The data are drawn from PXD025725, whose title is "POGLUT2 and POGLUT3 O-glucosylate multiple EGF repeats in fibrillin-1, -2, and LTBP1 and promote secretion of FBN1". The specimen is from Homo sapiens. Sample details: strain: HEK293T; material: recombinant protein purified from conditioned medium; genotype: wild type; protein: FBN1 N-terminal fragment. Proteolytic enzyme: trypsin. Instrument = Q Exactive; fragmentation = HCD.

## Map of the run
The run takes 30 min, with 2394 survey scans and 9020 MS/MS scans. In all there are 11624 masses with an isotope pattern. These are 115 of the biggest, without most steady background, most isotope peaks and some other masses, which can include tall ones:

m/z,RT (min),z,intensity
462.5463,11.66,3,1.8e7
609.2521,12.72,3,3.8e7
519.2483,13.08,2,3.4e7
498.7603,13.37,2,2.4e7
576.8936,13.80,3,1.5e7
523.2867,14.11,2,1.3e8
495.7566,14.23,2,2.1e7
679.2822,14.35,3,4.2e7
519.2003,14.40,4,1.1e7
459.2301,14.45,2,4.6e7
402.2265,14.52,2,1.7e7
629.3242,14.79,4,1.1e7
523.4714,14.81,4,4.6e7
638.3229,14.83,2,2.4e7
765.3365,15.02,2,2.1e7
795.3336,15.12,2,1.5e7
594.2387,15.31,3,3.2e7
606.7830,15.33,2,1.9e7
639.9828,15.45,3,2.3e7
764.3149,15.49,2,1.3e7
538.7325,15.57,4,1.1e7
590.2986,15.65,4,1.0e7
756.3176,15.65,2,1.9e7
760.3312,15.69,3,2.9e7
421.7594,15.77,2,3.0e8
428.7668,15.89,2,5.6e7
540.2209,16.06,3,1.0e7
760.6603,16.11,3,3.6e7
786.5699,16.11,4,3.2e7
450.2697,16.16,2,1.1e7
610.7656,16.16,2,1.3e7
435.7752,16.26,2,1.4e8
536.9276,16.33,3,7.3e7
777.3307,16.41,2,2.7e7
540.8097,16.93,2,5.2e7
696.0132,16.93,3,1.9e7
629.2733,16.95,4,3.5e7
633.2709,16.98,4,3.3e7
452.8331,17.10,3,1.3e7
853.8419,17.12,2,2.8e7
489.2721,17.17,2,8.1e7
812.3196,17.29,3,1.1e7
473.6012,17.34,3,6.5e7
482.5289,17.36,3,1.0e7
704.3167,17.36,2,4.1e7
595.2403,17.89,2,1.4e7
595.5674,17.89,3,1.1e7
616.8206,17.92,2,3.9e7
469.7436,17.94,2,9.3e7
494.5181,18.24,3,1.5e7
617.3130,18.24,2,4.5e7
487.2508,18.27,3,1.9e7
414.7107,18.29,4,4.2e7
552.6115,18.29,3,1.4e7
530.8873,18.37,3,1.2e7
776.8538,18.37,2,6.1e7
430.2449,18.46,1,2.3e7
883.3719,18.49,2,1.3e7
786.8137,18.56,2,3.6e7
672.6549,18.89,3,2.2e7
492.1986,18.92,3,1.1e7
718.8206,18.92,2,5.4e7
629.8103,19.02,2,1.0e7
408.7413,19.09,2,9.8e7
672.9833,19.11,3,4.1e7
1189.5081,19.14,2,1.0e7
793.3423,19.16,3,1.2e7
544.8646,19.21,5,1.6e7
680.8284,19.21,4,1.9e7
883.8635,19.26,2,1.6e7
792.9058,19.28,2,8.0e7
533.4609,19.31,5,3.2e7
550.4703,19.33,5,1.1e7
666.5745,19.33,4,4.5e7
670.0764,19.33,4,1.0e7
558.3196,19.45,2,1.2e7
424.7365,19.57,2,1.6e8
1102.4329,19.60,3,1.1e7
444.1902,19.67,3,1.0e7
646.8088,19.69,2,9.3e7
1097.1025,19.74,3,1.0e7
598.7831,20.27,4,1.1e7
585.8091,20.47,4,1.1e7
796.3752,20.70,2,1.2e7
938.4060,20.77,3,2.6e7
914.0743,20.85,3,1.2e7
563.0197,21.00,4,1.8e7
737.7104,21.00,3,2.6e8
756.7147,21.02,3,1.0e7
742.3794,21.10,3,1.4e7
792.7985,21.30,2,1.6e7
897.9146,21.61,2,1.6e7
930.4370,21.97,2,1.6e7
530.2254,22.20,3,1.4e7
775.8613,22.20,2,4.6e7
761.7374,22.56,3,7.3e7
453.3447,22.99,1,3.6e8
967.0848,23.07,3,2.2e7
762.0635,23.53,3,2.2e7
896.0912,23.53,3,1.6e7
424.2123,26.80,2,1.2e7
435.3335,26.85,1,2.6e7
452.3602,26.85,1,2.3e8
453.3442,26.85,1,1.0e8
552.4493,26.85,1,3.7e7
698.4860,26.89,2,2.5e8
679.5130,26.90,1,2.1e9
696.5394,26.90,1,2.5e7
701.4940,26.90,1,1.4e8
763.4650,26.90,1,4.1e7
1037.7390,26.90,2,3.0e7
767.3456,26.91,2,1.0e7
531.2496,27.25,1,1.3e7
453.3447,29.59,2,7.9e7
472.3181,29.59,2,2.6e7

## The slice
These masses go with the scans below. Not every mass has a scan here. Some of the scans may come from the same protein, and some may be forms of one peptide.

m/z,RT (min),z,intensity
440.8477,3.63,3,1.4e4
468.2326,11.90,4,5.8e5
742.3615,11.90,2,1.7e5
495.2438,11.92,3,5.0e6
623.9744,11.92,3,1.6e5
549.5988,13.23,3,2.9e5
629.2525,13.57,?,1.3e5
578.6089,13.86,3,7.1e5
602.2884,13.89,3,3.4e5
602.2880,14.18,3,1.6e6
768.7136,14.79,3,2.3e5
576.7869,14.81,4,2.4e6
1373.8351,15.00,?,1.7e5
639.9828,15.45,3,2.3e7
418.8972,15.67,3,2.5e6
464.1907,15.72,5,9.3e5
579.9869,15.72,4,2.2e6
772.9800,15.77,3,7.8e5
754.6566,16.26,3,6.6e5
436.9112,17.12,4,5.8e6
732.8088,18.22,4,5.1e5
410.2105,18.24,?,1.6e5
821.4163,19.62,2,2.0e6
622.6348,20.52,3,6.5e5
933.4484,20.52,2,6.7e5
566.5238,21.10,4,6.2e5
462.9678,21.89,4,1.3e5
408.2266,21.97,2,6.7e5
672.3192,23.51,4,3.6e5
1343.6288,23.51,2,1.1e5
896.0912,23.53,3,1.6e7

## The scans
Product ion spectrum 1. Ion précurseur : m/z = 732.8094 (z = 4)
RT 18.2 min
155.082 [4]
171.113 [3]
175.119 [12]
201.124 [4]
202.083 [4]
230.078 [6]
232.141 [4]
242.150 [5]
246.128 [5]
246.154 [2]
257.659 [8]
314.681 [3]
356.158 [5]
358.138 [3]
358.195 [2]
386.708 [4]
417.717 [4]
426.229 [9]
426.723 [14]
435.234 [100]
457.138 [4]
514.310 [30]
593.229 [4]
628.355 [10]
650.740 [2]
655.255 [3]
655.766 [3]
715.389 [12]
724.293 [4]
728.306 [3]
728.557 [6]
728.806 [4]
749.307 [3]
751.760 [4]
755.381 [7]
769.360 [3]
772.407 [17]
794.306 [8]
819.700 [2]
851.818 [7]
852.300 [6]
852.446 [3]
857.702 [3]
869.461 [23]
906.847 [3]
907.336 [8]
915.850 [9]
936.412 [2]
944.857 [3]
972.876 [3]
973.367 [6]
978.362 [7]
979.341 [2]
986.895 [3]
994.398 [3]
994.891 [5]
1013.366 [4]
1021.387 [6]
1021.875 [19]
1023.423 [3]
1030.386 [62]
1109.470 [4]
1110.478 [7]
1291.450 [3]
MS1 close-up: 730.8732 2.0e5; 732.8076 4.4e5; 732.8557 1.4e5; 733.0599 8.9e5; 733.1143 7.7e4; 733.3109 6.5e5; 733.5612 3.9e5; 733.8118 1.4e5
Candidates, best first: {"NDQDTWDYTNPNLSGQGDPGSNPNKR with a potassium ion in place of a proton (+37.956 Da) (unlocalised)": 0.40, "other": 0.60}
From: Heterogeneous nuclear ribonucleoprotein L (HNRNPL, P14866), if the peptide is right
Matched peaks:
internal PG	155.08
y1	175.12
internal LS	201.12
a2	202.08
b2	230.08
y4 2+	257.66
y5 2+	314.68
internal PGSN	356.16
b3	358.14
y6 2+	358.20
y7 2+	386.71
y8-H2O 2+	426.23
y8-NH3 2+	426.72
y8 2+	435.23
y4	514.31
y5	628.36
y6	715.39
parent-H2O 4+	728.31
parent-NH3 4+	728.56
parent-NH3 4+ isotope	728.81
y7-NH3	755.38
y7	772.41
y23 3+	857.70
y8	869.46

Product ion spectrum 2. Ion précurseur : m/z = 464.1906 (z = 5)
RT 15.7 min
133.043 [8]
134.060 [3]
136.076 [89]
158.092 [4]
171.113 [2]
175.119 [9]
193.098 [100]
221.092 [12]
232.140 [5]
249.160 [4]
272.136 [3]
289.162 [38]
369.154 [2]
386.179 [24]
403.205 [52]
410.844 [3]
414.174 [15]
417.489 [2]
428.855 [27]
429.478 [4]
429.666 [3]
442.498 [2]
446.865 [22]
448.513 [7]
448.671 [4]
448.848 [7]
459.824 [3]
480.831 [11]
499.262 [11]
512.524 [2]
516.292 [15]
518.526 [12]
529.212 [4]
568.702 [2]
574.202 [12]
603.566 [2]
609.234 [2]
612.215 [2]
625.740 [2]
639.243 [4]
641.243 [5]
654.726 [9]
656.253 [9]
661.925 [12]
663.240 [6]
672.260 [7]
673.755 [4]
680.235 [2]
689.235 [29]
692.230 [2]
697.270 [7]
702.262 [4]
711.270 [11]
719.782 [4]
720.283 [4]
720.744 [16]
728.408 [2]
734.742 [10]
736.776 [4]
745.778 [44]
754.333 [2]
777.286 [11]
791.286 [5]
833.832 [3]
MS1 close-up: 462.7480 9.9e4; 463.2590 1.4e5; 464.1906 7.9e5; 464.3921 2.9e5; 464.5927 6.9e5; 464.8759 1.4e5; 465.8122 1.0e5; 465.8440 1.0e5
Candidates, best first: {"GYIGTHC(cam)GQPVC(cam)ESGC(cam)LNGGR with a calcium ion in place of two protons (+37.947 Da); the site is not settled": 0.90}
From: Fibrillin-1 (FBN1, P35555)
Matched peaks:
imm(C(cam))	133.04
imm(Y)	136.08
y1-NH3	158.09
internal IG	171.11
y1	175.12
a2	193.10
b2	221.09
y2	232.14
y3-NH3	272.14
y3	289.16
y4-NH3	386.18
y4	403.21
y5-NH3	499.26
y5	516.29
y10 2+	574.20
y16 3+	609.23
y18 3+	661.93
y12 2+	672.26

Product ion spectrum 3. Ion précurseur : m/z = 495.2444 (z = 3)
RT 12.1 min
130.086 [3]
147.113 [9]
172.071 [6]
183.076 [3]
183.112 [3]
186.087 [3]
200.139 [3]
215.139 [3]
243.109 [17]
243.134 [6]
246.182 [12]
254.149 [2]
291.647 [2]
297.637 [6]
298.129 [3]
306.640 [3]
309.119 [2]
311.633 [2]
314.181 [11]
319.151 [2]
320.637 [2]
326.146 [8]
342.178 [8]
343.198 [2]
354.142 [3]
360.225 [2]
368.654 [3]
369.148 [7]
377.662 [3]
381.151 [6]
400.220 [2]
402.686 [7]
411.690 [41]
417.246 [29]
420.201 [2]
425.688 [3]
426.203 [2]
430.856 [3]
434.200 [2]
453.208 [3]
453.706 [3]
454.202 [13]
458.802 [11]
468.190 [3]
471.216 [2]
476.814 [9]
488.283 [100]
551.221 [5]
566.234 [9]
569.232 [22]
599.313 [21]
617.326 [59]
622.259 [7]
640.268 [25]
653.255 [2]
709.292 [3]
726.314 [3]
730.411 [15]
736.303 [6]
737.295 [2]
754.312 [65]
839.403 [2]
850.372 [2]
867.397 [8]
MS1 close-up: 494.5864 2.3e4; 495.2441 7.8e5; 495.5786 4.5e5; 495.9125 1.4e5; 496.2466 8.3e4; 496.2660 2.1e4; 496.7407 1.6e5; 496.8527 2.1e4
Candidates, best first: {"TSHGADANLEAGNVK": 0.99}
From: Fibrillin-1 (FBN1, P35555)
Matched peaks:
y1-NH3	130.09
y1	147.11
internal GN	172.07
internal AN	186.09
internal LE-CO	215.14
internal AGN	243.11
internal LE	243.13
y2	246.18
b7-H2O 2+	311.63
b7 2+	320.64
b3	326.15
internal AGNV	342.18
y3-NH3	343.20
y3	360.23
b8-H2O 2+	368.65
b8-NH3 2+	369.15
b8 2+	377.66
internal HGAD	381.15
y4-NH3	400.22
y4	417.25
b9-NH3 2+	425.69
b9 2+	434.20
b5	454.20
y5	488.28
b6-H2O	551.22
b6	569.23
y6-H2O	599.31
y6	617.33
b7-H2O	622.26
b7	640.27
a8	726.31
y7	730.41
b8-H2O	736.30
b8	754.31
a9	839.40
b9-NH3	850.37
b9	867.40

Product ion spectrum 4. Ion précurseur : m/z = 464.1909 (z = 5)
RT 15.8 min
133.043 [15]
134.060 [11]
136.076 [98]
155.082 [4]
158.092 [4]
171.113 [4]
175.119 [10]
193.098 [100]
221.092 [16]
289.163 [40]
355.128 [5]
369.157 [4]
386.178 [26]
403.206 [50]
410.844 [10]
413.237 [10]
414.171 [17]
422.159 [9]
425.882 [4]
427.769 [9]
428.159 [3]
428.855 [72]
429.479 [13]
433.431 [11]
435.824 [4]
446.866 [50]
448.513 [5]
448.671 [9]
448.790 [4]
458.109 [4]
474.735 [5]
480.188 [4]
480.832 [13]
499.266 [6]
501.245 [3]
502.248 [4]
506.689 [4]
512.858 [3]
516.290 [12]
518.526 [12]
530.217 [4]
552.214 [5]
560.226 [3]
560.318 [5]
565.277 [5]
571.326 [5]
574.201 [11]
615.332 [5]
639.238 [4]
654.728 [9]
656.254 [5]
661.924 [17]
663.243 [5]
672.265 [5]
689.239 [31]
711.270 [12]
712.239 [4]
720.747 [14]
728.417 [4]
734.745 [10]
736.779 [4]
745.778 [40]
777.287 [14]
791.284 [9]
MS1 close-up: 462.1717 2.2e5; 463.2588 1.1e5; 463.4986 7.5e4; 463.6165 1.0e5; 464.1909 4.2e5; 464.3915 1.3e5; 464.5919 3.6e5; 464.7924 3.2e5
Candidates, best first: {"GYIGTHC(cam)GQPVC(cam)ESGC(cam)LNGGR with a calcium ion in place of two protons (+37.947 Da) (unlocalised)": 0.40, "other": 0.60}
From: Fibrillin-1 (FBN1, P35555), if the peptide is right
Matched peaks:
imm(C(cam))	133.04
imm(Y)	136.08
y1-NH3	158.09
internal IG	171.11
y1	175.12
a2	193.10
b2	221.09
y3	289.16
y4-NH3	386.18
y4	403.21
y5-NH3	499.27
y5	516.29
y10 2+	574.20
y18 3+	661.92
y12 2+	672.27

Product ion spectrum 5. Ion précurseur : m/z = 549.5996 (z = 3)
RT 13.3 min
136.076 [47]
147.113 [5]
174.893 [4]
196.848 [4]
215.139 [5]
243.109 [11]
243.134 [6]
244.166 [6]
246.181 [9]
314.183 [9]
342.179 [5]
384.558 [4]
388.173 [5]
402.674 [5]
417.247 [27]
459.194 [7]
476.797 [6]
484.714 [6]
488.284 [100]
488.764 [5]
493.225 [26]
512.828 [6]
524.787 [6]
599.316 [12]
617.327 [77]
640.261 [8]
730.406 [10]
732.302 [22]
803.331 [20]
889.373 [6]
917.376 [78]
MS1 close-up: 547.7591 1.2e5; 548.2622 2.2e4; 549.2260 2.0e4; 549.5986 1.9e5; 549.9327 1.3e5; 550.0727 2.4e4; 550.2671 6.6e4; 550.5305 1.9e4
Against scan 3, this peptide measures about 163.07 Da heavier. Recurring here: scan 3's y1, y2, y4, y5, y6 and y7. Shifted by that mass, divided by the ion's charge: scan 3's b6 to 732.30 (b7 here), b7 to 803.33 (b8 here), b8 to 917.38 (b9 here), b8 2+ to 459.19 (b9 2+ here).
Candidates, best first: {"YTSHGADANLEAGNVK": 0.99}
From: Fibrillin-1 (FBN1, P35555)
Matched peaks:
imm(Y)	136.08
y1	147.11
internal LE-CO	215.14
internal AGN	243.11
internal LE	243.13
y2	246.18
internal AGNV	342.18
y4	417.25
b9 2+	459.19
y5	488.28
y6-H2O	599.32
y6	617.33
y7	730.41
b7	732.30
b8	803.33
b9	917.38

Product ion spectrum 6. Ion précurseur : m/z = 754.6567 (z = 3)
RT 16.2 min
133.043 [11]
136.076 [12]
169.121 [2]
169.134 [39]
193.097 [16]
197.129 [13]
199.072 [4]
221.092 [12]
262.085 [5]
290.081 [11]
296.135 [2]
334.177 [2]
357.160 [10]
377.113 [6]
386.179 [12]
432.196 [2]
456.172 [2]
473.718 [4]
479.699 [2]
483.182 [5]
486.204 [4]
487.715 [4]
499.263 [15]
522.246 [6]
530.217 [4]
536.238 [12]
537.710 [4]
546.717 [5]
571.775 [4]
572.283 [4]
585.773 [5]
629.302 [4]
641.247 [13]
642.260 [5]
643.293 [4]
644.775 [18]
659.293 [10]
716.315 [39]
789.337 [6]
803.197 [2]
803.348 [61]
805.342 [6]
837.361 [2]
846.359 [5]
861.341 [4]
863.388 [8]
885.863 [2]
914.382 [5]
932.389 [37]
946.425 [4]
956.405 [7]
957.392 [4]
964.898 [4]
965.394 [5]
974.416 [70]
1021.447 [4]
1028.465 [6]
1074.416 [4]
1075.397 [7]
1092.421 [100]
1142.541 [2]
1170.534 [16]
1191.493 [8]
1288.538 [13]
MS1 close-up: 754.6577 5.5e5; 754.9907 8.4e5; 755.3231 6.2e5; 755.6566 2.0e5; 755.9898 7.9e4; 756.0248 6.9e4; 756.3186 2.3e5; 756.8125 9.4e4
Against scan 2, the neutral mass is about 54.97 Da lighter. The peaks in common include scan 2's b2. Shifted by that mass, divided by the ion's charge: scan 2's y10 2+ to 546.72, y12 2+ to 644.78.
Candidates, best first: {"GYIGTHC(cam)GQPVC(cam)ESGC(cam)LN(-nh3)GGR": 0.70, "other": 0.30}
From: Fibrillin-1 (FBN1, P35555), if the peptide is right
Matched peaks:
imm(C(cam))	133.04
imm(Y)	136.08
internal PV-CO	169.13
a2	193.10
internal PV	197.13
b2	221.09
internal C(cam)E-CO	262.09
internal C(cam)E	290.08
internal GTH	296.14
b3	334.18
internal PVC(cam)	357.16
internal C(cam)ES	377.11
y4	386.18
internal PVC(cam)E	486.20
b9 2+	487.72
y5	499.26
b10 2+	536.24
y10-H2O 2+	537.71
y10 2+	546.72
b11 2+	585.77
b6	629.30
y6-NH3	642.26
y12 2+	644.78
y6	659.29
y7	716.32
b7	789.34
y8	803.35
b8	846.36
y16 2+	885.86
y9-H2O	914.38
y9	932.39
a9	946.43
b9-H2O	956.41
b9-NH3	957.39
y18 2+	964.90
y18 2+ isotope	965.39
b9	974.42
y19 2+	1021.45
y10-H2O	1074.42
y10-NH3	1075.40
y10	1092.42
a11	1142.54
b11	1170.53
y11	1191.49
y12	1288.54

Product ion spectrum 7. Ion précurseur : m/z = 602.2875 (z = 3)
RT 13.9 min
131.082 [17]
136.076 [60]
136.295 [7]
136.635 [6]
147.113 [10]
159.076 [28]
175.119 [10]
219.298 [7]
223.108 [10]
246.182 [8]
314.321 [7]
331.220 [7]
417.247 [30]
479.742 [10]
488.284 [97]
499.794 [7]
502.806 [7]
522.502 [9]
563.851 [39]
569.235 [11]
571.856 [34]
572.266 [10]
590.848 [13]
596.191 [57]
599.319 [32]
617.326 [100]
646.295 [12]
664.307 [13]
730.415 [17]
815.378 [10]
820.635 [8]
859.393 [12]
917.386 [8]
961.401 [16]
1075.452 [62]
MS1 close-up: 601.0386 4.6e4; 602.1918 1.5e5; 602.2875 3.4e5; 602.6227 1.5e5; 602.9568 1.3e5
Relative to scan 5, this peptide measures about 158.06 Da heavier. The peaks in common include scan 5's y1, y2, y4, y5, y6 and y7. Moved by the same mass: that scan's b8 to 961.40 (b10 here), b9 to 1075.45 (b11 here).
Candidates, best first: {"ASYTSHGADANLEAGNVK": 0.90}
From: Fibrillin-1 (FBN1, P35555)
Matched peaks:
a2	131.08
imm(Y)	136.08
y1	147.11
b2	159.08
y2	246.18
y4	417.25
y5	488.28
y6-H2O	599.32
y6	617.33
y7	730.42
y16-NH3 2+	815.38
b10	961.40
b11	1075.45

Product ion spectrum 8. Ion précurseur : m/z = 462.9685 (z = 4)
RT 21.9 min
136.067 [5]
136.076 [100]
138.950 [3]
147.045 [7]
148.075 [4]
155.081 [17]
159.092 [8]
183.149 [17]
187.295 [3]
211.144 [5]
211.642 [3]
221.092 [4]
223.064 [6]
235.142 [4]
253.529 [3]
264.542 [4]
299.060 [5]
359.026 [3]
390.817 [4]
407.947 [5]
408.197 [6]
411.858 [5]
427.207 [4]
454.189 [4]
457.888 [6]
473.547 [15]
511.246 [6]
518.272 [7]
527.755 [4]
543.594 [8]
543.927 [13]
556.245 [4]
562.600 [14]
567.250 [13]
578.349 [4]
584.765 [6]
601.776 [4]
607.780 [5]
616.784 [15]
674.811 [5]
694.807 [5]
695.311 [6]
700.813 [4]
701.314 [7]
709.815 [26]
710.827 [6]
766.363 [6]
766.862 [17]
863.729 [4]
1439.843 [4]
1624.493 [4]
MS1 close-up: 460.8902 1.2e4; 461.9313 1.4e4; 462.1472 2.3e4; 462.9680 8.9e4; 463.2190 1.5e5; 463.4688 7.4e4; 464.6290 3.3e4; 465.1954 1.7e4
Candidates, best first: {"YGPIADVSIVYDQQSR with a calcium ion in place of two protons (+37.947 Da); the site is not settled": 0.40, "other": 0.60}
From: Transformer-2 protein homolog beta (TRA2B, P62995), if the peptide is right
Matched peaks:
imm(Y)	136.08
internal GP	155.08
internal PI-CO	183.15
internal PI	211.14
b2	221.09
y14 4+	407.95
y14 4+ isotope	408.20
y4	518.27
y9 2+	567.25
y10-H2O 2+	607.78
y10 2+	616.78
y12-H2O 2+	700.81
y12-H2O 2+ isotope	701.31
y12 2+	709.82
y13 2+	766.36

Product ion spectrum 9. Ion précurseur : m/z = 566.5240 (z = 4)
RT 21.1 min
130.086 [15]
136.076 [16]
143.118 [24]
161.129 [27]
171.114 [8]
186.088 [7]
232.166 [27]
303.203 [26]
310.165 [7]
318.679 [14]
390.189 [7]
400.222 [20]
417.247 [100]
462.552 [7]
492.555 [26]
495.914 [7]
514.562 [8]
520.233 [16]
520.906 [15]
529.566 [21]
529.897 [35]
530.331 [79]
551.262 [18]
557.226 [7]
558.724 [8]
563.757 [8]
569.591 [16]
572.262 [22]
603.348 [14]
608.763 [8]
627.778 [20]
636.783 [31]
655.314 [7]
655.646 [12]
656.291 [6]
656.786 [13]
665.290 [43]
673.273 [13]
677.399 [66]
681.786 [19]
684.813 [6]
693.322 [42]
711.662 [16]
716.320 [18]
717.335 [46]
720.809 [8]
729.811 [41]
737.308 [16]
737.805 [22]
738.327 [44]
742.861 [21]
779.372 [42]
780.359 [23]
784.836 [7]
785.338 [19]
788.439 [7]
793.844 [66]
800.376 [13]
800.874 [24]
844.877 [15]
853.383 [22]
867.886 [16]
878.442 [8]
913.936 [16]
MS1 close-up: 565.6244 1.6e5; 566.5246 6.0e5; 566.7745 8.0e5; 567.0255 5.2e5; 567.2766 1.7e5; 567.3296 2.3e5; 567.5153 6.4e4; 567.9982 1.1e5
Candidates, best first: none found

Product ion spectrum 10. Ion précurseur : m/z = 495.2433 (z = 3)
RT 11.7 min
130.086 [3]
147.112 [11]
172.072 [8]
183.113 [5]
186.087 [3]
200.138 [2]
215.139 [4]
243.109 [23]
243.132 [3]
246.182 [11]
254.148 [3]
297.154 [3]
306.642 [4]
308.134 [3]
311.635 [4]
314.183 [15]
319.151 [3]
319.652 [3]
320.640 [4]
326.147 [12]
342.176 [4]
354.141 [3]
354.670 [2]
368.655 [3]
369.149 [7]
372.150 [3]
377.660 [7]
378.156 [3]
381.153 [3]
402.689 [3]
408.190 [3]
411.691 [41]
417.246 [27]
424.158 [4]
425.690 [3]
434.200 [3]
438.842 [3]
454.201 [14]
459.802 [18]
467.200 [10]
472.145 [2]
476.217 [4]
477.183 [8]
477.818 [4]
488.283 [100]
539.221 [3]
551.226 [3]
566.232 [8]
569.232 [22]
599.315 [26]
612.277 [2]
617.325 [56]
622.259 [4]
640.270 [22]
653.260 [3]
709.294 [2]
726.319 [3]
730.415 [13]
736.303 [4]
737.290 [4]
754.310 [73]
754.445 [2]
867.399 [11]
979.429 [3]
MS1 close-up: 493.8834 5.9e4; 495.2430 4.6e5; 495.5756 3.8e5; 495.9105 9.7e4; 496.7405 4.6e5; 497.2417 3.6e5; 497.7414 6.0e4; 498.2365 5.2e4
Same precursor as scan 3 and at about the same time. Recurring here: scan 3's b9, b9 2+, y1, y2, y4, y5, y6 and y7.
Candidates, best first: {"TSHGADANLEAGNVK": 0.99}
From: Fibrillin-1 (FBN1, P35555)
Matched peaks:
y1-NH3	130.09
y1	147.11
internal GN	172.07
internal AN	186.09
internal LE-CO	215.14
internal AGN	243.11
internal LE	243.13
y2	246.18
b3-H2O	308.13
b7-H2O 2+	311.64
b7 2+	320.64
b3	326.15
internal AGNV	342.18
b8-H2O 2+	368.66
b8-NH3 2+	369.15
internal ADAN	372.15
b8 2+	377.66
internal HGAD	381.15
y4	417.25
b9-NH3 2+	425.69
b9 2+	434.20
b5	454.20
y5	488.28
b6-H2O	551.23
b6	569.23
y6-H2O	599.32
a7	612.28
y6	617.33
b7-H2O	622.26
b7	640.27
a8	726.32
y7	730.42
b8-H2O	736.30
b8-NH3	737.29
b8	754.31
b9	867.40

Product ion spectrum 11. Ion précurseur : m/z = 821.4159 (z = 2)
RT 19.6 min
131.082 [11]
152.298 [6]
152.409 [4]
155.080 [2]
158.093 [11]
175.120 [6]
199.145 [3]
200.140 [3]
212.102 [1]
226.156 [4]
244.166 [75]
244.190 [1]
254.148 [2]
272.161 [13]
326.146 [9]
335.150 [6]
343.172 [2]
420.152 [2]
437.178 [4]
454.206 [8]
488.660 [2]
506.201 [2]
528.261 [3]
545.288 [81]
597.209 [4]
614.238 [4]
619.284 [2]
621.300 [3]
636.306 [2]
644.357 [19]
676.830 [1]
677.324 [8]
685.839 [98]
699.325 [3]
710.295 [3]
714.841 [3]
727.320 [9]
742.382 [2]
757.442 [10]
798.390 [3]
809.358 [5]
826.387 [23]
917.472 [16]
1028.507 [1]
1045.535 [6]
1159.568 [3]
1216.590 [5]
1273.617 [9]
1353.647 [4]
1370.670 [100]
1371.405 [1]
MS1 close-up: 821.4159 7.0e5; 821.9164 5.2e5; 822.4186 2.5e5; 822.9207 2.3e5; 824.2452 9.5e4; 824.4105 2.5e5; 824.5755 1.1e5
Candidates, best first: {"(cam)-TLPGGNQC(cam)IVPIC(cam)R": 0.70, "other": 0.30}
From: Fibrillin-1 (FBN1, P35555) (or a close relative), if the peptide is right
Matched peaks:
a1	131.08
internal PG	155.08
y1-NH3	158.09
y1	175.12
internal PGG	212.10
a2	244.17
b2-H2O	254.15
b2	272.16
internal PGGN	326.15
y2	335.15
internal PGGNQ	454.21
y4-NH3	528.26
y4	545.29
internal PGGNQC(cam)	614.24
y5	644.36
y12-NH3 2+	677.32
y12 2+	685.84
y13 2+	742.38
y6	757.44
y7	917.47
y8-NH3	1028.51
y8	1045.54
y9	1159.57
y10	1216.59
y11	1273.62
y12-NH3	1353.65
y12	1370.67

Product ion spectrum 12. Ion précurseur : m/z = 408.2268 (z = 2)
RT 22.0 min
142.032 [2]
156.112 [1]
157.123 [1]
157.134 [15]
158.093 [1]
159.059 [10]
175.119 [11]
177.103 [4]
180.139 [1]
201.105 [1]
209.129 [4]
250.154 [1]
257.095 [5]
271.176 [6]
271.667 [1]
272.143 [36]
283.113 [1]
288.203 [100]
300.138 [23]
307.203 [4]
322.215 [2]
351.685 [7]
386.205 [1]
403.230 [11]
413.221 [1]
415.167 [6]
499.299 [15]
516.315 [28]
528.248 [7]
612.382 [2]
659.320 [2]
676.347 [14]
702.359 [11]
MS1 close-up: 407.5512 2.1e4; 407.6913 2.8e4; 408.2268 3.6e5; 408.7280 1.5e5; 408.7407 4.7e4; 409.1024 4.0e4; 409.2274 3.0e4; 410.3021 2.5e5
Candidates, best first: {"MAPEVIR": 0.15, "MAPEVLR": 0.15, "other": 0.70}
The I/L forms fit the peaks equally well.
From: Dual specificity testis-specific protein kinase 1 (TESK1, Q15569) (or a close relative), if the peptide is right
Matched peaks (first sequence):
y1-NH3	158.09
y1	175.12
y2-NH3	271.18
a3	272.14
y2	288.20
b3	300.14
y4	516.32
b5	528.25

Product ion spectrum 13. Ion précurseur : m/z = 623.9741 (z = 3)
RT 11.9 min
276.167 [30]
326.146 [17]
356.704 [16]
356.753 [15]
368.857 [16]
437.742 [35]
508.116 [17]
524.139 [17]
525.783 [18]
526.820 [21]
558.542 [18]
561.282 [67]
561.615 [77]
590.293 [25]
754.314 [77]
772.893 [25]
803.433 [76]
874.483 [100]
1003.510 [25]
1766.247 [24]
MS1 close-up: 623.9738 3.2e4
Against scan 3, this peptide measures about 386.19 Da heavier. The two peak together, so the shorter may have broken off the longer in the ion source. The peaks in common include that scan's b3 and b8. Shifted by that mass: scan 3's y4 to 803.43 (y7 here), y5 to 874.48 (y8 here), y6 to 1003.51 (y9 here).
Candidates, best first: {"TSHGADANLEAGNVKETR": 0.90}
From: Fibrillin-1 (FBN1, P35555)
Matched peaks:
y2	276.17
b3	326.15
y8 2+	437.74
y16 3+	561.28
y16 3+ isotope	561.62
y17 3+	590.29
b8	754.31
y15 2+	772.89
y7	803.43
y8	874.48
y9	1003.51

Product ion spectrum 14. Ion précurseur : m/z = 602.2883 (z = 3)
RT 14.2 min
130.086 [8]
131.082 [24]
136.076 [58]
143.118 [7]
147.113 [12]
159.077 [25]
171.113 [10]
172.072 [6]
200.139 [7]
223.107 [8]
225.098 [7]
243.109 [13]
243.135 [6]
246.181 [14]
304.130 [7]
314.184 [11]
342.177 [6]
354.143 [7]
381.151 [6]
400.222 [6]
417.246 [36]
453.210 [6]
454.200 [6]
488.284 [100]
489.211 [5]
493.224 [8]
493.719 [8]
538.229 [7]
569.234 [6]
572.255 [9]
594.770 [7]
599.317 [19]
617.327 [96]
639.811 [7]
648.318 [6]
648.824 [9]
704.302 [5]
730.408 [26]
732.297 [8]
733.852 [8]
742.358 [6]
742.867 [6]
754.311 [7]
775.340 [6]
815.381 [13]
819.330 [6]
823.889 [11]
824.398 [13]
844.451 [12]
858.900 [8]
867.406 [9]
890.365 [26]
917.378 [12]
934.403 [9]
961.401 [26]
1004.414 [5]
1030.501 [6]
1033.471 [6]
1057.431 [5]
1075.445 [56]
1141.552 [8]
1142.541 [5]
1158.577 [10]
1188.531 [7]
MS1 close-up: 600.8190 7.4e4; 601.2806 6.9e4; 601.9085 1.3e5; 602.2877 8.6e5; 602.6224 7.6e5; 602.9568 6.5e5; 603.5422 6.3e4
Same precursor as scan 7 and at about the same time. The peaks in common include scan 7's b10, b11, y1, y2, y4, y5, y6 and y7.
Candidates, best first: {"ASYTSHGADANLEAGNVK": 0.99}
From: Fibrillin-1 (FBN1, P35555)
Matched peaks:
y1-NH3	130.09
a2	131.08
imm(Y)	136.08
y1	147.11
b2	159.08
internal GN	172.07
internal SH	225.10
internal AGN	243.11
internal LE	243.14
y2	246.18
b3-H2O	304.13
internal AGNV	342.18
internal HGAD	381.15
y4-NH3	400.22
y4	417.25
y5	488.28
internal YTSH	489.21
b11 2+	538.23
b12 2+	594.77
y6-H2O	599.32
y6	617.33
y13-NH3 2+	639.81
y13 2+	648.32
y13 2+ isotope	648.82
b7	704.30
y7	730.41
y15-NH3 2+	733.85
y15 2+	742.36
b8	775.34
y16-NH3 2+	815.38
y16 2+	823.89
y16 2+ isotope	824.40
y8	844.45
y17-NH3 2+	858.90
y17 2+	867.41
b9	890.37
b10	961.40
b11-H2O	1057.43
b11	1075.45
y12-NH3	1141.55
y12	1158.58
b12	1188.53

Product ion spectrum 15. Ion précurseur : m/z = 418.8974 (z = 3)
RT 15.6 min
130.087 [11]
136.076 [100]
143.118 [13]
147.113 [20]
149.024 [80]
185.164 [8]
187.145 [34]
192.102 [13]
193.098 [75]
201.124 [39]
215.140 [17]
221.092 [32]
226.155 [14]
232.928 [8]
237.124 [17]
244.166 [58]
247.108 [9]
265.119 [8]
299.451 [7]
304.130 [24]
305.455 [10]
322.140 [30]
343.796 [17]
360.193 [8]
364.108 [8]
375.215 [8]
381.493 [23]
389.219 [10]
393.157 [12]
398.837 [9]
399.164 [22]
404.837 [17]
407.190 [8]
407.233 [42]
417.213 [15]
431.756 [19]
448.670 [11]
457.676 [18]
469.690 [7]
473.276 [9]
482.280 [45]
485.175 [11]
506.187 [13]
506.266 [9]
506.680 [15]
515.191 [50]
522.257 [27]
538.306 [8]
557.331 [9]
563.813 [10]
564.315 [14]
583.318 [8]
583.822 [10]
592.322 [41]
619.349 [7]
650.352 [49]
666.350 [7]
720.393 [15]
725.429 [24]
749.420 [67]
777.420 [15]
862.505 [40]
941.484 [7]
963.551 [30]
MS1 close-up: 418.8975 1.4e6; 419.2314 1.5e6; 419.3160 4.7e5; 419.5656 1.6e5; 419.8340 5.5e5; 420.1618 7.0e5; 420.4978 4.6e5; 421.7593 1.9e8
Candidates, best first: {"SLIKSKIDNAK plus a calcium ion in place of two protons (+37.947 Da), site not determined": 0.40, "APTTRGTPQTPK": 0.05, "other": 0.55}
More than one peptide fits the precursor and some of the fragments.
From: Cytoplasmic dynein 1 heavy chain 1 (DYNC1H1, Q14204), if the peptide is right
Matched peaks (first sequence):
y1-NH3	130.09
y1	147.11
b2	201.12
y7 2+	407.19
y4	485.18
y8	941.48

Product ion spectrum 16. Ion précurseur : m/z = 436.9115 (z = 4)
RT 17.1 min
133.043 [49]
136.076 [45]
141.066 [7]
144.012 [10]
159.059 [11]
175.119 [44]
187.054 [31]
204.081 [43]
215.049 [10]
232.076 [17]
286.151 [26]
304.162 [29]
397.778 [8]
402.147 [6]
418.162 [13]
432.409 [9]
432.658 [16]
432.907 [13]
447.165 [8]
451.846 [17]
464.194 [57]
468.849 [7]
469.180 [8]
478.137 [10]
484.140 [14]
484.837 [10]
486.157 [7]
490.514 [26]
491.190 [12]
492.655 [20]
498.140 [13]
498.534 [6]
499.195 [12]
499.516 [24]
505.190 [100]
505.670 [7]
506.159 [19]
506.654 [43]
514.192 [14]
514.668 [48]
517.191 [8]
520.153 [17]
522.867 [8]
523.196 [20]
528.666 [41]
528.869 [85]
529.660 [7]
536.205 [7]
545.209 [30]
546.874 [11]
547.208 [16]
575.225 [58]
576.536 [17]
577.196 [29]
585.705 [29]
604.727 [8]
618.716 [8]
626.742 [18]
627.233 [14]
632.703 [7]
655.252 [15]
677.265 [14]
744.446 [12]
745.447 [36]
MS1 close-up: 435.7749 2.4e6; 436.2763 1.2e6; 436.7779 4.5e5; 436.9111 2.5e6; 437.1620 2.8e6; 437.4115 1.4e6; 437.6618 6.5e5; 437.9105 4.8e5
Candidates, best first: no peptide assigned

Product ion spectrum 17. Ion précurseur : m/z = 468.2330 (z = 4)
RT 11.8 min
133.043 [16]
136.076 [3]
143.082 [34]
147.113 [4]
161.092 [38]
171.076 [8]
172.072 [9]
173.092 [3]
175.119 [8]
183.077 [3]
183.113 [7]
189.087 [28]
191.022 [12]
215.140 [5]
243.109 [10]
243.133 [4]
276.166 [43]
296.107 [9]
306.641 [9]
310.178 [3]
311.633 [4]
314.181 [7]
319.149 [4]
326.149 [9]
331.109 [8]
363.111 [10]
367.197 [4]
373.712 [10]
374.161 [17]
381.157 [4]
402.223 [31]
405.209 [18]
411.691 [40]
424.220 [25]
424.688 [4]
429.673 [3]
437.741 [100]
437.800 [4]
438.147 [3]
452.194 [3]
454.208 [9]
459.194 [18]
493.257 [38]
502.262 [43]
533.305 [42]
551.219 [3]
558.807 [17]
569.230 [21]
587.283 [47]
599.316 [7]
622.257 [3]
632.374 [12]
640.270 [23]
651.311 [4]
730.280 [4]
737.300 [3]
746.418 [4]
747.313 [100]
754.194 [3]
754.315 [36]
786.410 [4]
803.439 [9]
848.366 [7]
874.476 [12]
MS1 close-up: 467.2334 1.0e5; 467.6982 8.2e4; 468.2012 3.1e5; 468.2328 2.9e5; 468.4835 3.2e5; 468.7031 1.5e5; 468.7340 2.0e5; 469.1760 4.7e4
Same neutral mass as scan 13, at another charge and at about the same time. Shared peaks include scan 13's b3, b8, y2, y7, y8 and y8 2+.
Candidates, best first: {"TSHGADANLEAGNVKETR": 0.99}
From: Fibrillin-1 (FBN1, P35555)
Matched peaks:
a2	161.09
b2-H2O	171.08
internal GN	172.07
y1	175.12
b2	189.09
internal LE-CO	215.14
internal AGN	243.11
internal LE	243.13
y2	276.17
b7-H2O 2+	311.63
b3	326.15
y6 2+	373.71
y7 2+	402.22
y3	405.21
y8 2+	437.74
b5	454.21
y9-H2O 2+	493.26
y9 2+	502.26
y4	533.31
b6-H2O	551.22
y10 2+	558.81
b6	569.23
b7-H2O	622.26
y5	632.37
b7	640.27
y6	746.42
b8	754.32
y7-NH3	786.41
y7	803.44
y8	874.48

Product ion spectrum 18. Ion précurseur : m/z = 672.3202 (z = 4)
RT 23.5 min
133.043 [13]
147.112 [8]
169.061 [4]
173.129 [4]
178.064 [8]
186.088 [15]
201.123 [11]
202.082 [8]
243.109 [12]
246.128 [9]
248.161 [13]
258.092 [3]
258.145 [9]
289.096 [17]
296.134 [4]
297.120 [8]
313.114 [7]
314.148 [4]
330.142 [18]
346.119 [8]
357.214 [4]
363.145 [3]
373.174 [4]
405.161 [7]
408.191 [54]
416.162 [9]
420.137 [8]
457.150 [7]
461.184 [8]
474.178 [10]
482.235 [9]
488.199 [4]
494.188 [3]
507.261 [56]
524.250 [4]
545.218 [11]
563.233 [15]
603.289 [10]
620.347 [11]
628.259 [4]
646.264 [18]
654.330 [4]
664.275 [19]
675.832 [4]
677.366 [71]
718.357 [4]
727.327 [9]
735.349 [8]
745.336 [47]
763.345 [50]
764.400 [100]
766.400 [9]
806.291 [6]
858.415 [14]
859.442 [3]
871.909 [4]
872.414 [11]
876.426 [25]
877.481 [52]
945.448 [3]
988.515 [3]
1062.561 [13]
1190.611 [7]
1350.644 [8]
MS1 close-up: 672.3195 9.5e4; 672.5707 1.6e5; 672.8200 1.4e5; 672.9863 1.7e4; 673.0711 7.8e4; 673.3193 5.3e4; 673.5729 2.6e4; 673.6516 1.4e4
Candidates, best first: {"TGPC(cam)FTVISNQMC(cam)QGQLSGIVC(cam)TK": 0.99}
From: Fibrillin-1 (FBN1, P35555)
Matched peaks:
imm(C(cam))	133.04
y1	147.11
internal TV-CO	173.13
internal QG	186.09
internal TV	201.12
internal SN	202.08
internal NQ	243.11
y2	248.16
internal PC(cam)	258.09
internal LSG	258.15
internal C(cam)Q	289.10
internal QGQ	314.15
internal SNQ	330.14
internal C(cam)QG	346.12
internal SGIV	357.21
internal PC(cam)F	405.16
y3	408.19
b4	416.16
internal QMC(cam)	420.14
internal SNQM	461.18
internal C(cam)QGQ	474.18
y4	507.26
b5-H2O	545.22
b5	563.23
y5	620.35
b6-H2O	646.26
b6	664.28
y12 2+	675.83
y6	677.37
internal PC(cam)FTVI	718.36
a7	735.35
b7-H2O	745.34
b7	763.35
y7	764.40
b8-H2O	858.42
b8	876.43
y8	877.48
b9-H2O	945.45
y9-NH3	988.52
y10	1062.56
y11	1190.61
y12	1350.64

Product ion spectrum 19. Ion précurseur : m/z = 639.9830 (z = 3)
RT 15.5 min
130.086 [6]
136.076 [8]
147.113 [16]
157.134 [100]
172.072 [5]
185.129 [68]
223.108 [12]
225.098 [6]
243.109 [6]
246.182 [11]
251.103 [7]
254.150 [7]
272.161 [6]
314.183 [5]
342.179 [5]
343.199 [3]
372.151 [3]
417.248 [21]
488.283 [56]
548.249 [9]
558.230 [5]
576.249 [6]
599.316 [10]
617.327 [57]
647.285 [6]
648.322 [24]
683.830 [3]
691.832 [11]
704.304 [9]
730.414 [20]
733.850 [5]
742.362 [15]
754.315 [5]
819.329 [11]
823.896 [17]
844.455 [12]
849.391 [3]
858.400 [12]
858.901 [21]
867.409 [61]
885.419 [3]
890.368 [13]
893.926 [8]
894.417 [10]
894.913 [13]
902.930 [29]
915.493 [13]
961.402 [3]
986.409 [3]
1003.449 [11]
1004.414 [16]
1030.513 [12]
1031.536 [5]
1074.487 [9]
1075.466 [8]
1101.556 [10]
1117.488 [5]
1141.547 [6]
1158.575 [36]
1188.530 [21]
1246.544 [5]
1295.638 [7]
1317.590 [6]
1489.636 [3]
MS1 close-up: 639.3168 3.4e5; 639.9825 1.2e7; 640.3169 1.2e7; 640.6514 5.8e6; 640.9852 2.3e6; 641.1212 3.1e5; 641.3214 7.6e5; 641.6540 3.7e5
Compared with scan 14, the neutral mass is about 113.08 Da heavier. Shared peaks include scan 14's y6, y7, y8, y12, y13 2+, y15 2+, y16 2+ and y17 2+. Shifted by that mass: that scan's b2 to 272.16 (b3 here), b9 to 1003.45 (b10 here), b10 to 1074.49 (b11 here), b11 to 1188.53 (b12 here).
Candidates, best first: {"LASYTSHGADANLEAGNVK": 0.99}
From: Fibrillin-1 (FBN1, P35555)
Matched peaks:
y1-NH3	130.09
imm(Y)	136.08
y1	147.11
a2	157.13
internal GN	172.07
b2	185.13
internal SY-CO	223.11
internal SH	225.10
internal AGN	243.11
y2	246.18
internal SY	251.10
b3-H2O	254.15
b3	272.16
internal AGNV	342.18
y3-NH3	343.20
internal ADAN	372.15
y4	417.25
y5	488.28
y6-H2O	599.32
y6	617.33
y13 2+	648.32
y14 2+	691.83
y7	730.41
y15-NH3 2+	733.85
y15 2+	742.36
y16 2+	823.90
y8	844.46
y17-H2O 2+	858.40
y17-NH3 2+	858.90
y17 2+	867.41
y18-H2O 2+	893.93
y18-NH3 2+	894.42
y18-NH3 2+ isotope	894.91
y18 2+	902.93
y9	915.49
b10	1003.45
y10	1030.51
b11	1074.49
y11	1101.56
y12-NH3	1141.55
y12	1158.58
b12	1188.53
y13	1295.64

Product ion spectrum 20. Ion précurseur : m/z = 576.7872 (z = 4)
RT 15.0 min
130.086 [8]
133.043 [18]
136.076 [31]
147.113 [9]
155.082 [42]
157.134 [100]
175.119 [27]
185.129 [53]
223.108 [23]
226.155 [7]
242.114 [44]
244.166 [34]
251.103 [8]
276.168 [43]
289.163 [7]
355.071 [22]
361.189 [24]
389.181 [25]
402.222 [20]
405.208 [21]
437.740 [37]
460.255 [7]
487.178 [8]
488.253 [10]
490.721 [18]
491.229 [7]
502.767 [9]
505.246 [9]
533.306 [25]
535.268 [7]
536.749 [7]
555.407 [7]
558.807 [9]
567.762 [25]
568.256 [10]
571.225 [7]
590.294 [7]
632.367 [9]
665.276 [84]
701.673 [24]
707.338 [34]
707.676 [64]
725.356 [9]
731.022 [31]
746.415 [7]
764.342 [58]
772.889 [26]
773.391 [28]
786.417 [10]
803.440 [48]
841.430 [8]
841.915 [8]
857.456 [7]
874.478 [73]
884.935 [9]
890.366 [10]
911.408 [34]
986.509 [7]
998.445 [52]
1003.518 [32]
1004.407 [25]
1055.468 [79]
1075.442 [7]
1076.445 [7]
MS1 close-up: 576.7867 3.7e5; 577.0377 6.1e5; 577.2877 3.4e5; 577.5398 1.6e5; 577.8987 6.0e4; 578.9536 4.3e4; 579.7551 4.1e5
Compared with scan 19, the neutral mass is about 386.19 Da heavier. The peaks in common include scan 19's b2. Shifted by that mass: scan 19's y1 to 533.31 (y4 here), y2 to 632.37 (y5 here), y4 to 803.44 (y7 here), y5 to 874.48 (y8 here), y6 to 1003.52 (y9 here).
Candidates, best first: {"LASYTSHGADANLEAGNVKETR": 0.99}
From: Fibrillin-1 (FBN1, P35555)
Matched peaks:
imm(Y)	136.08
a2	157.13
y1	175.12
b2	185.13
internal SY-CO	223.11
a3	244.17
internal SY	251.10
y2	276.17
y7 2+	402.22
y3	405.21
y8 2+	437.74
y4	533.31
y10 2+	558.81
y17 3+	590.29
y5	632.37
y20 3+	707.34
y20 3+ isotope	707.68
y21 3+	731.02
y6	746.42
y15 2+	772.89
y15 2+ isotope	773.39
y7-NH3	786.42
y7	803.44
y16 2+	841.43
y8-NH3	857.46
y8	874.48
y17 2+	884.94
y9-NH3	986.51
y9	1003.52

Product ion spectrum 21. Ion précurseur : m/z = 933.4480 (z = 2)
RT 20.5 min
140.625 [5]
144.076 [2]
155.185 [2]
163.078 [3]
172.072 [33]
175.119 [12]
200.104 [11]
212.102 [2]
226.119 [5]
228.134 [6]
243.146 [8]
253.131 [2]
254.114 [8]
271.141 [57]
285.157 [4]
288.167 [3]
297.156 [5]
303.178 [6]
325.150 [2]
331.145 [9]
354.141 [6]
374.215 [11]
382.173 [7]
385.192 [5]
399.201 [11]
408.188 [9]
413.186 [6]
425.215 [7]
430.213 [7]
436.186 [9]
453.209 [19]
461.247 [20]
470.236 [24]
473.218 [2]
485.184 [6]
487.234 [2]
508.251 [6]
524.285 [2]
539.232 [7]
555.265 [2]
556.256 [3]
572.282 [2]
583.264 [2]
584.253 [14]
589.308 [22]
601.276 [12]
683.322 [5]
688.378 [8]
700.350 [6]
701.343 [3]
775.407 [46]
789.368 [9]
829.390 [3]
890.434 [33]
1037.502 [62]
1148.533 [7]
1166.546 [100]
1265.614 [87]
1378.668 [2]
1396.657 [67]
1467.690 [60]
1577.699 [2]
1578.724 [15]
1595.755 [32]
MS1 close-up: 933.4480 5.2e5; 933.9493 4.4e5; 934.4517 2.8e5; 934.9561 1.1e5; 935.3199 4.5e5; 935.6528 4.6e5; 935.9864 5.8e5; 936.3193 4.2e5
Candidates, best first: {"NGVQAMVEFDSVQSAQR": 0.99}
From: Heterogeneous nuclear ribonucleoprotein L (HNRNPL, P14866)
Matched peaks:
a2	144.08
b2	172.07
y1	175.12
internal QA	200.10
internal VQ	228.13
a3	243.15
b3-H2O	253.13
b3-NH3	254.11
b3	271.14
internal GVQ	285.16
y2	303.18
internal QAM	331.15
y3	374.22
b4-NH3	382.17
b4	399.20
internal VQAM	430.21
b5-NH3	453.21
y4	461.25
b5	470.24
y5-NH3	572.28
b6-H2O	583.26
b6-NH3	584.25
y5	589.31
b6	601.28
b7-NH3	683.32
y6	688.38
b7	700.35
y7	775.41
y14-H2O 2+	789.37
b8	829.39
y8	890.43
y9	1037.50
y10-H2O	1148.53
y10	1166.55
y11	1265.61
y12	1396.66
y13	1467.69
y14-NH3	1578.72
y14	1595.76

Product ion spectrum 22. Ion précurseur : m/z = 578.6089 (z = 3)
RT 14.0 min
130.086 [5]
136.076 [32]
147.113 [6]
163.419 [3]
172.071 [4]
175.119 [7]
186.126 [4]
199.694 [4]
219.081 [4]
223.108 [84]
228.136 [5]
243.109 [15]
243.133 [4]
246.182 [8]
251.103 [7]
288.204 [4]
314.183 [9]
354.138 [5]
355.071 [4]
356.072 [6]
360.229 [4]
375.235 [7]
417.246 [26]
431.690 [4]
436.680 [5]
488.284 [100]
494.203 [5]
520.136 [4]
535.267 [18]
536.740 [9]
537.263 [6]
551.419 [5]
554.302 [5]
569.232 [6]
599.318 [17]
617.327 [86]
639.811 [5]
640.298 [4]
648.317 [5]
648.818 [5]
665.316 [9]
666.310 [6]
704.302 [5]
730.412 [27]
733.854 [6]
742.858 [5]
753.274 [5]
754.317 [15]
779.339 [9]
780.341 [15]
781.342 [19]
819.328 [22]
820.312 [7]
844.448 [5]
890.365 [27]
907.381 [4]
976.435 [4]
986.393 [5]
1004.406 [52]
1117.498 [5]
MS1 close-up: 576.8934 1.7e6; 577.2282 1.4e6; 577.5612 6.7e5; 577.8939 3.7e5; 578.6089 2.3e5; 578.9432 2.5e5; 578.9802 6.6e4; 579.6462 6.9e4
Relative to scan 7, this peptide measures about 71.04 Da lighter. The two peak together, so the shorter may have broken off the longer in the ion source. Recurring here: that scan's y1, y2, y4, y5, y6 and y7. Shifted by that mass: that scan's b10 to 890.37 (b9 here), b11 to 1004.41 (b10 here).
Candidates, best first: {"SYTSHGADANLEAGNVK": 0.99}
From: Fibrillin-1 (FBN1, P35555)
Matched peaks:
y1-NH3	130.09
imm(Y)	136.08
y1	147.11
internal GN	172.07
a2	223.11
internal NL	228.14
internal AGN	243.11
internal LE	243.13
y2	246.18
b2	251.10
y3	360.23
y4	417.25
b9-H2O 2+	436.68
y5	488.28
y6-H2O	599.32
y6	617.33
y13-NH3 2+	639.81
y13 2+	648.32
y13 2+ isotope	648.82
b7	704.30
y7	730.41
y15-NH3 2+	733.85
b8	819.33
y8	844.45
b9	890.37
b10-H2O	986.39
b10	1004.41
b11	1117.50

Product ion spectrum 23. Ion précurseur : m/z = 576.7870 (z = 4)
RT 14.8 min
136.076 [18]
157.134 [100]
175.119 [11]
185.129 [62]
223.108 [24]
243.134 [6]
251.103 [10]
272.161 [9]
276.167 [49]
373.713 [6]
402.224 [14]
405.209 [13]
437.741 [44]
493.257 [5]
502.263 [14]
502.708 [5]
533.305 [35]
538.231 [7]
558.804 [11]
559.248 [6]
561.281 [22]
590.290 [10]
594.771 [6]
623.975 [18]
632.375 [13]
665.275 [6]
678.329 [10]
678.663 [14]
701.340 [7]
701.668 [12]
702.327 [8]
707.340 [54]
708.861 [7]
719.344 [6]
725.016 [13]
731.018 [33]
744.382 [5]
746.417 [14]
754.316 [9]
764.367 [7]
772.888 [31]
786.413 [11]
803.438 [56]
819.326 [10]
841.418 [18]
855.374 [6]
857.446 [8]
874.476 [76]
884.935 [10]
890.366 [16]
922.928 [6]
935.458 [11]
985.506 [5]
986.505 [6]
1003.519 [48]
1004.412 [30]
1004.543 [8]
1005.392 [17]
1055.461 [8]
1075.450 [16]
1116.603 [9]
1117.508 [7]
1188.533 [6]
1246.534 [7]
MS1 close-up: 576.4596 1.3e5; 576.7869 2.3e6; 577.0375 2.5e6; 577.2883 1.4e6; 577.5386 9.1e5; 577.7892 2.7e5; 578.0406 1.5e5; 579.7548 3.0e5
The same precursor as scan 20 and at about the same time. Shared peaks include scan 20's y9, y10 2+, y15 2+, y16 2+, y17 2+, y17 3+, y20 3+ and y21 3+.
Candidates, best first: {"LASYTSHGADANLEAGNVKETR": 0.99}
From: Fibrillin-1 (FBN1, P35555)
Matched peaks:
imm(Y)	136.08
a2	157.13
y1	175.12
b2	185.13
internal SY-CO	223.11
internal LE	243.13
internal SY	251.10
b3	272.16
y2	276.17
y6 2+	373.71
y7 2+	402.22
y3	405.21
y8 2+	437.74
y9-H2O 2+	493.26
y9 2+	502.26
y4	533.31
y10 2+	558.80
y16 3+	561.28
y17 3+	590.29
b12 2+	594.77
y18 3+	623.98
y5	632.38
y19 3+	678.33
y19 3+ isotope	678.66
y20 3+	707.34
y13 2+	708.86
y21 3+	731.02
y14 2+	744.38
y6	746.42
y15 2+	772.89
y7-NH3	786.41
y7	803.44
y16 2+	841.42
y8-NH3	857.45
y8	874.48
y17 2+	884.94
y18 2+	935.46
y9-H2O	985.51
y9-H2O isotope	986.51
y9	1003.52
y10	1116.60
b12	1188.53

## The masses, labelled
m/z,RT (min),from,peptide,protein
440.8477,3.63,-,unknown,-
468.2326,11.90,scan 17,TSHGADANLEAGNVKETR,FBN1
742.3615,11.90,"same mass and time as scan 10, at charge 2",TSHGADANLEAGNVK,FBN1
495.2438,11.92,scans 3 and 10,TSHGADANLEAGNVK,FBN1
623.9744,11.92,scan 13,TSHGADANLEAGNVKETR,FBN1
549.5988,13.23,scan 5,YTSHGADANLEAGNVK,FBN1
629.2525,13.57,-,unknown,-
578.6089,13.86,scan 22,SYTSHGADANLEAGNVK,FBN1
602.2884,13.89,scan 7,ASYTSHGADANLEAGNVK,FBN1
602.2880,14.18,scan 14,ASYTSHGADANLEAGNVK,FBN1
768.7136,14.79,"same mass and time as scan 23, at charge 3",LASYTSHGADANLEAGNVKETR,FBN1
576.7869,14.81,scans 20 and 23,LASYTSHGADANLEAGNVKETR,FBN1
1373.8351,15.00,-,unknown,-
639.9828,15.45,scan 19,LASYTSHGADANLEAGNVK,FBN1
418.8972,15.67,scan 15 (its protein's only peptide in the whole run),SLIKSKIDNAK with a calcium ion in place of two protons (+37.947 Da); the site is not settled (only a guess),"DYNC1H1, if the peptide is right (rests on one peptide)"
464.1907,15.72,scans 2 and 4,"GYIGTHC(cam)GQPVC(cam)ESGC(cam)LNGGR and a calcium ion in place of two protons (+37.947 Da), position not fixed by the fragments",FBN1
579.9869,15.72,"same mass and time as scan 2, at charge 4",GYIGTHC(cam)GQPVC(cam)ESGC(cam)LNGGR with a calcium ion in place of two protons (+37.947 Da) (unlocalised),FBN1
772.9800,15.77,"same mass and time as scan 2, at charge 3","GYIGTHC(cam)GQPVC(cam)ESGC(cam)LNGGR plus a calcium ion in place of two protons (+37.947 Da), site not determined",FBN1
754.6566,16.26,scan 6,GYIGTHC(cam)GQPVC(cam)ESGC(cam)LN(-nh3)GGR (uncertain),"FBN1, if the peptide is right"
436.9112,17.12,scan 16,unknown,-
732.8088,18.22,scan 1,"NDQDTWDYTNPNLSGQGDPGSNPNKR plus a potassium ion in place of a proton (+37.956 Da), site not determined (only a guess)","HNRNPL, if the peptide is right"
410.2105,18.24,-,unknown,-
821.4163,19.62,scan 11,(cam)-TLPGGNQC(cam)IVPIC(cam)R (uncertain),"FBN1 (or a close relative), if the peptide is right"
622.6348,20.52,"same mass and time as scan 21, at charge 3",NGVQAMVEFDSVQSAQR,HNRNPL
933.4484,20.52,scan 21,NGVQAMVEFDSVQSAQR,HNRNPL
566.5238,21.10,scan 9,unknown,-
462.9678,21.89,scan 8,"YGPIADVSIVYDQQSR, carrying a calcium ion in place of two protons (+37.947 Da) at an undetermined site (only a guess)","TRA2B, if the peptide is right"
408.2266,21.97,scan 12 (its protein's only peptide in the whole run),MAPEVIR (only a guess),"TESK1 (or a close relative), if the peptide is right (rests on one peptide)"
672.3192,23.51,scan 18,TGPC(cam)FTVISNQMC(cam)QGQLSGIVC(cam)TK,FBN1
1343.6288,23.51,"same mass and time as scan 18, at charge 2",TGPC(cam)FTVISNQMC(cam)QGQLSGIVC(cam)TK,FBN1
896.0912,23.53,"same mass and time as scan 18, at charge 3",TGPC(cam)FTVISNQMC(cam)QGQLSGIVC(cam)TK,FBN1

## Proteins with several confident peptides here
- Scans 2, 3, 5, 7, 10, 13, 14, 17, 18, 19, 20, 22 and 23: 9 peptides of Fibrillin-1 (FBN1, P35555). These scans cover residues 17-38, 139-159 and 183-206 of its 2871 residues. Scans 4, 6 and 11 may belong here too.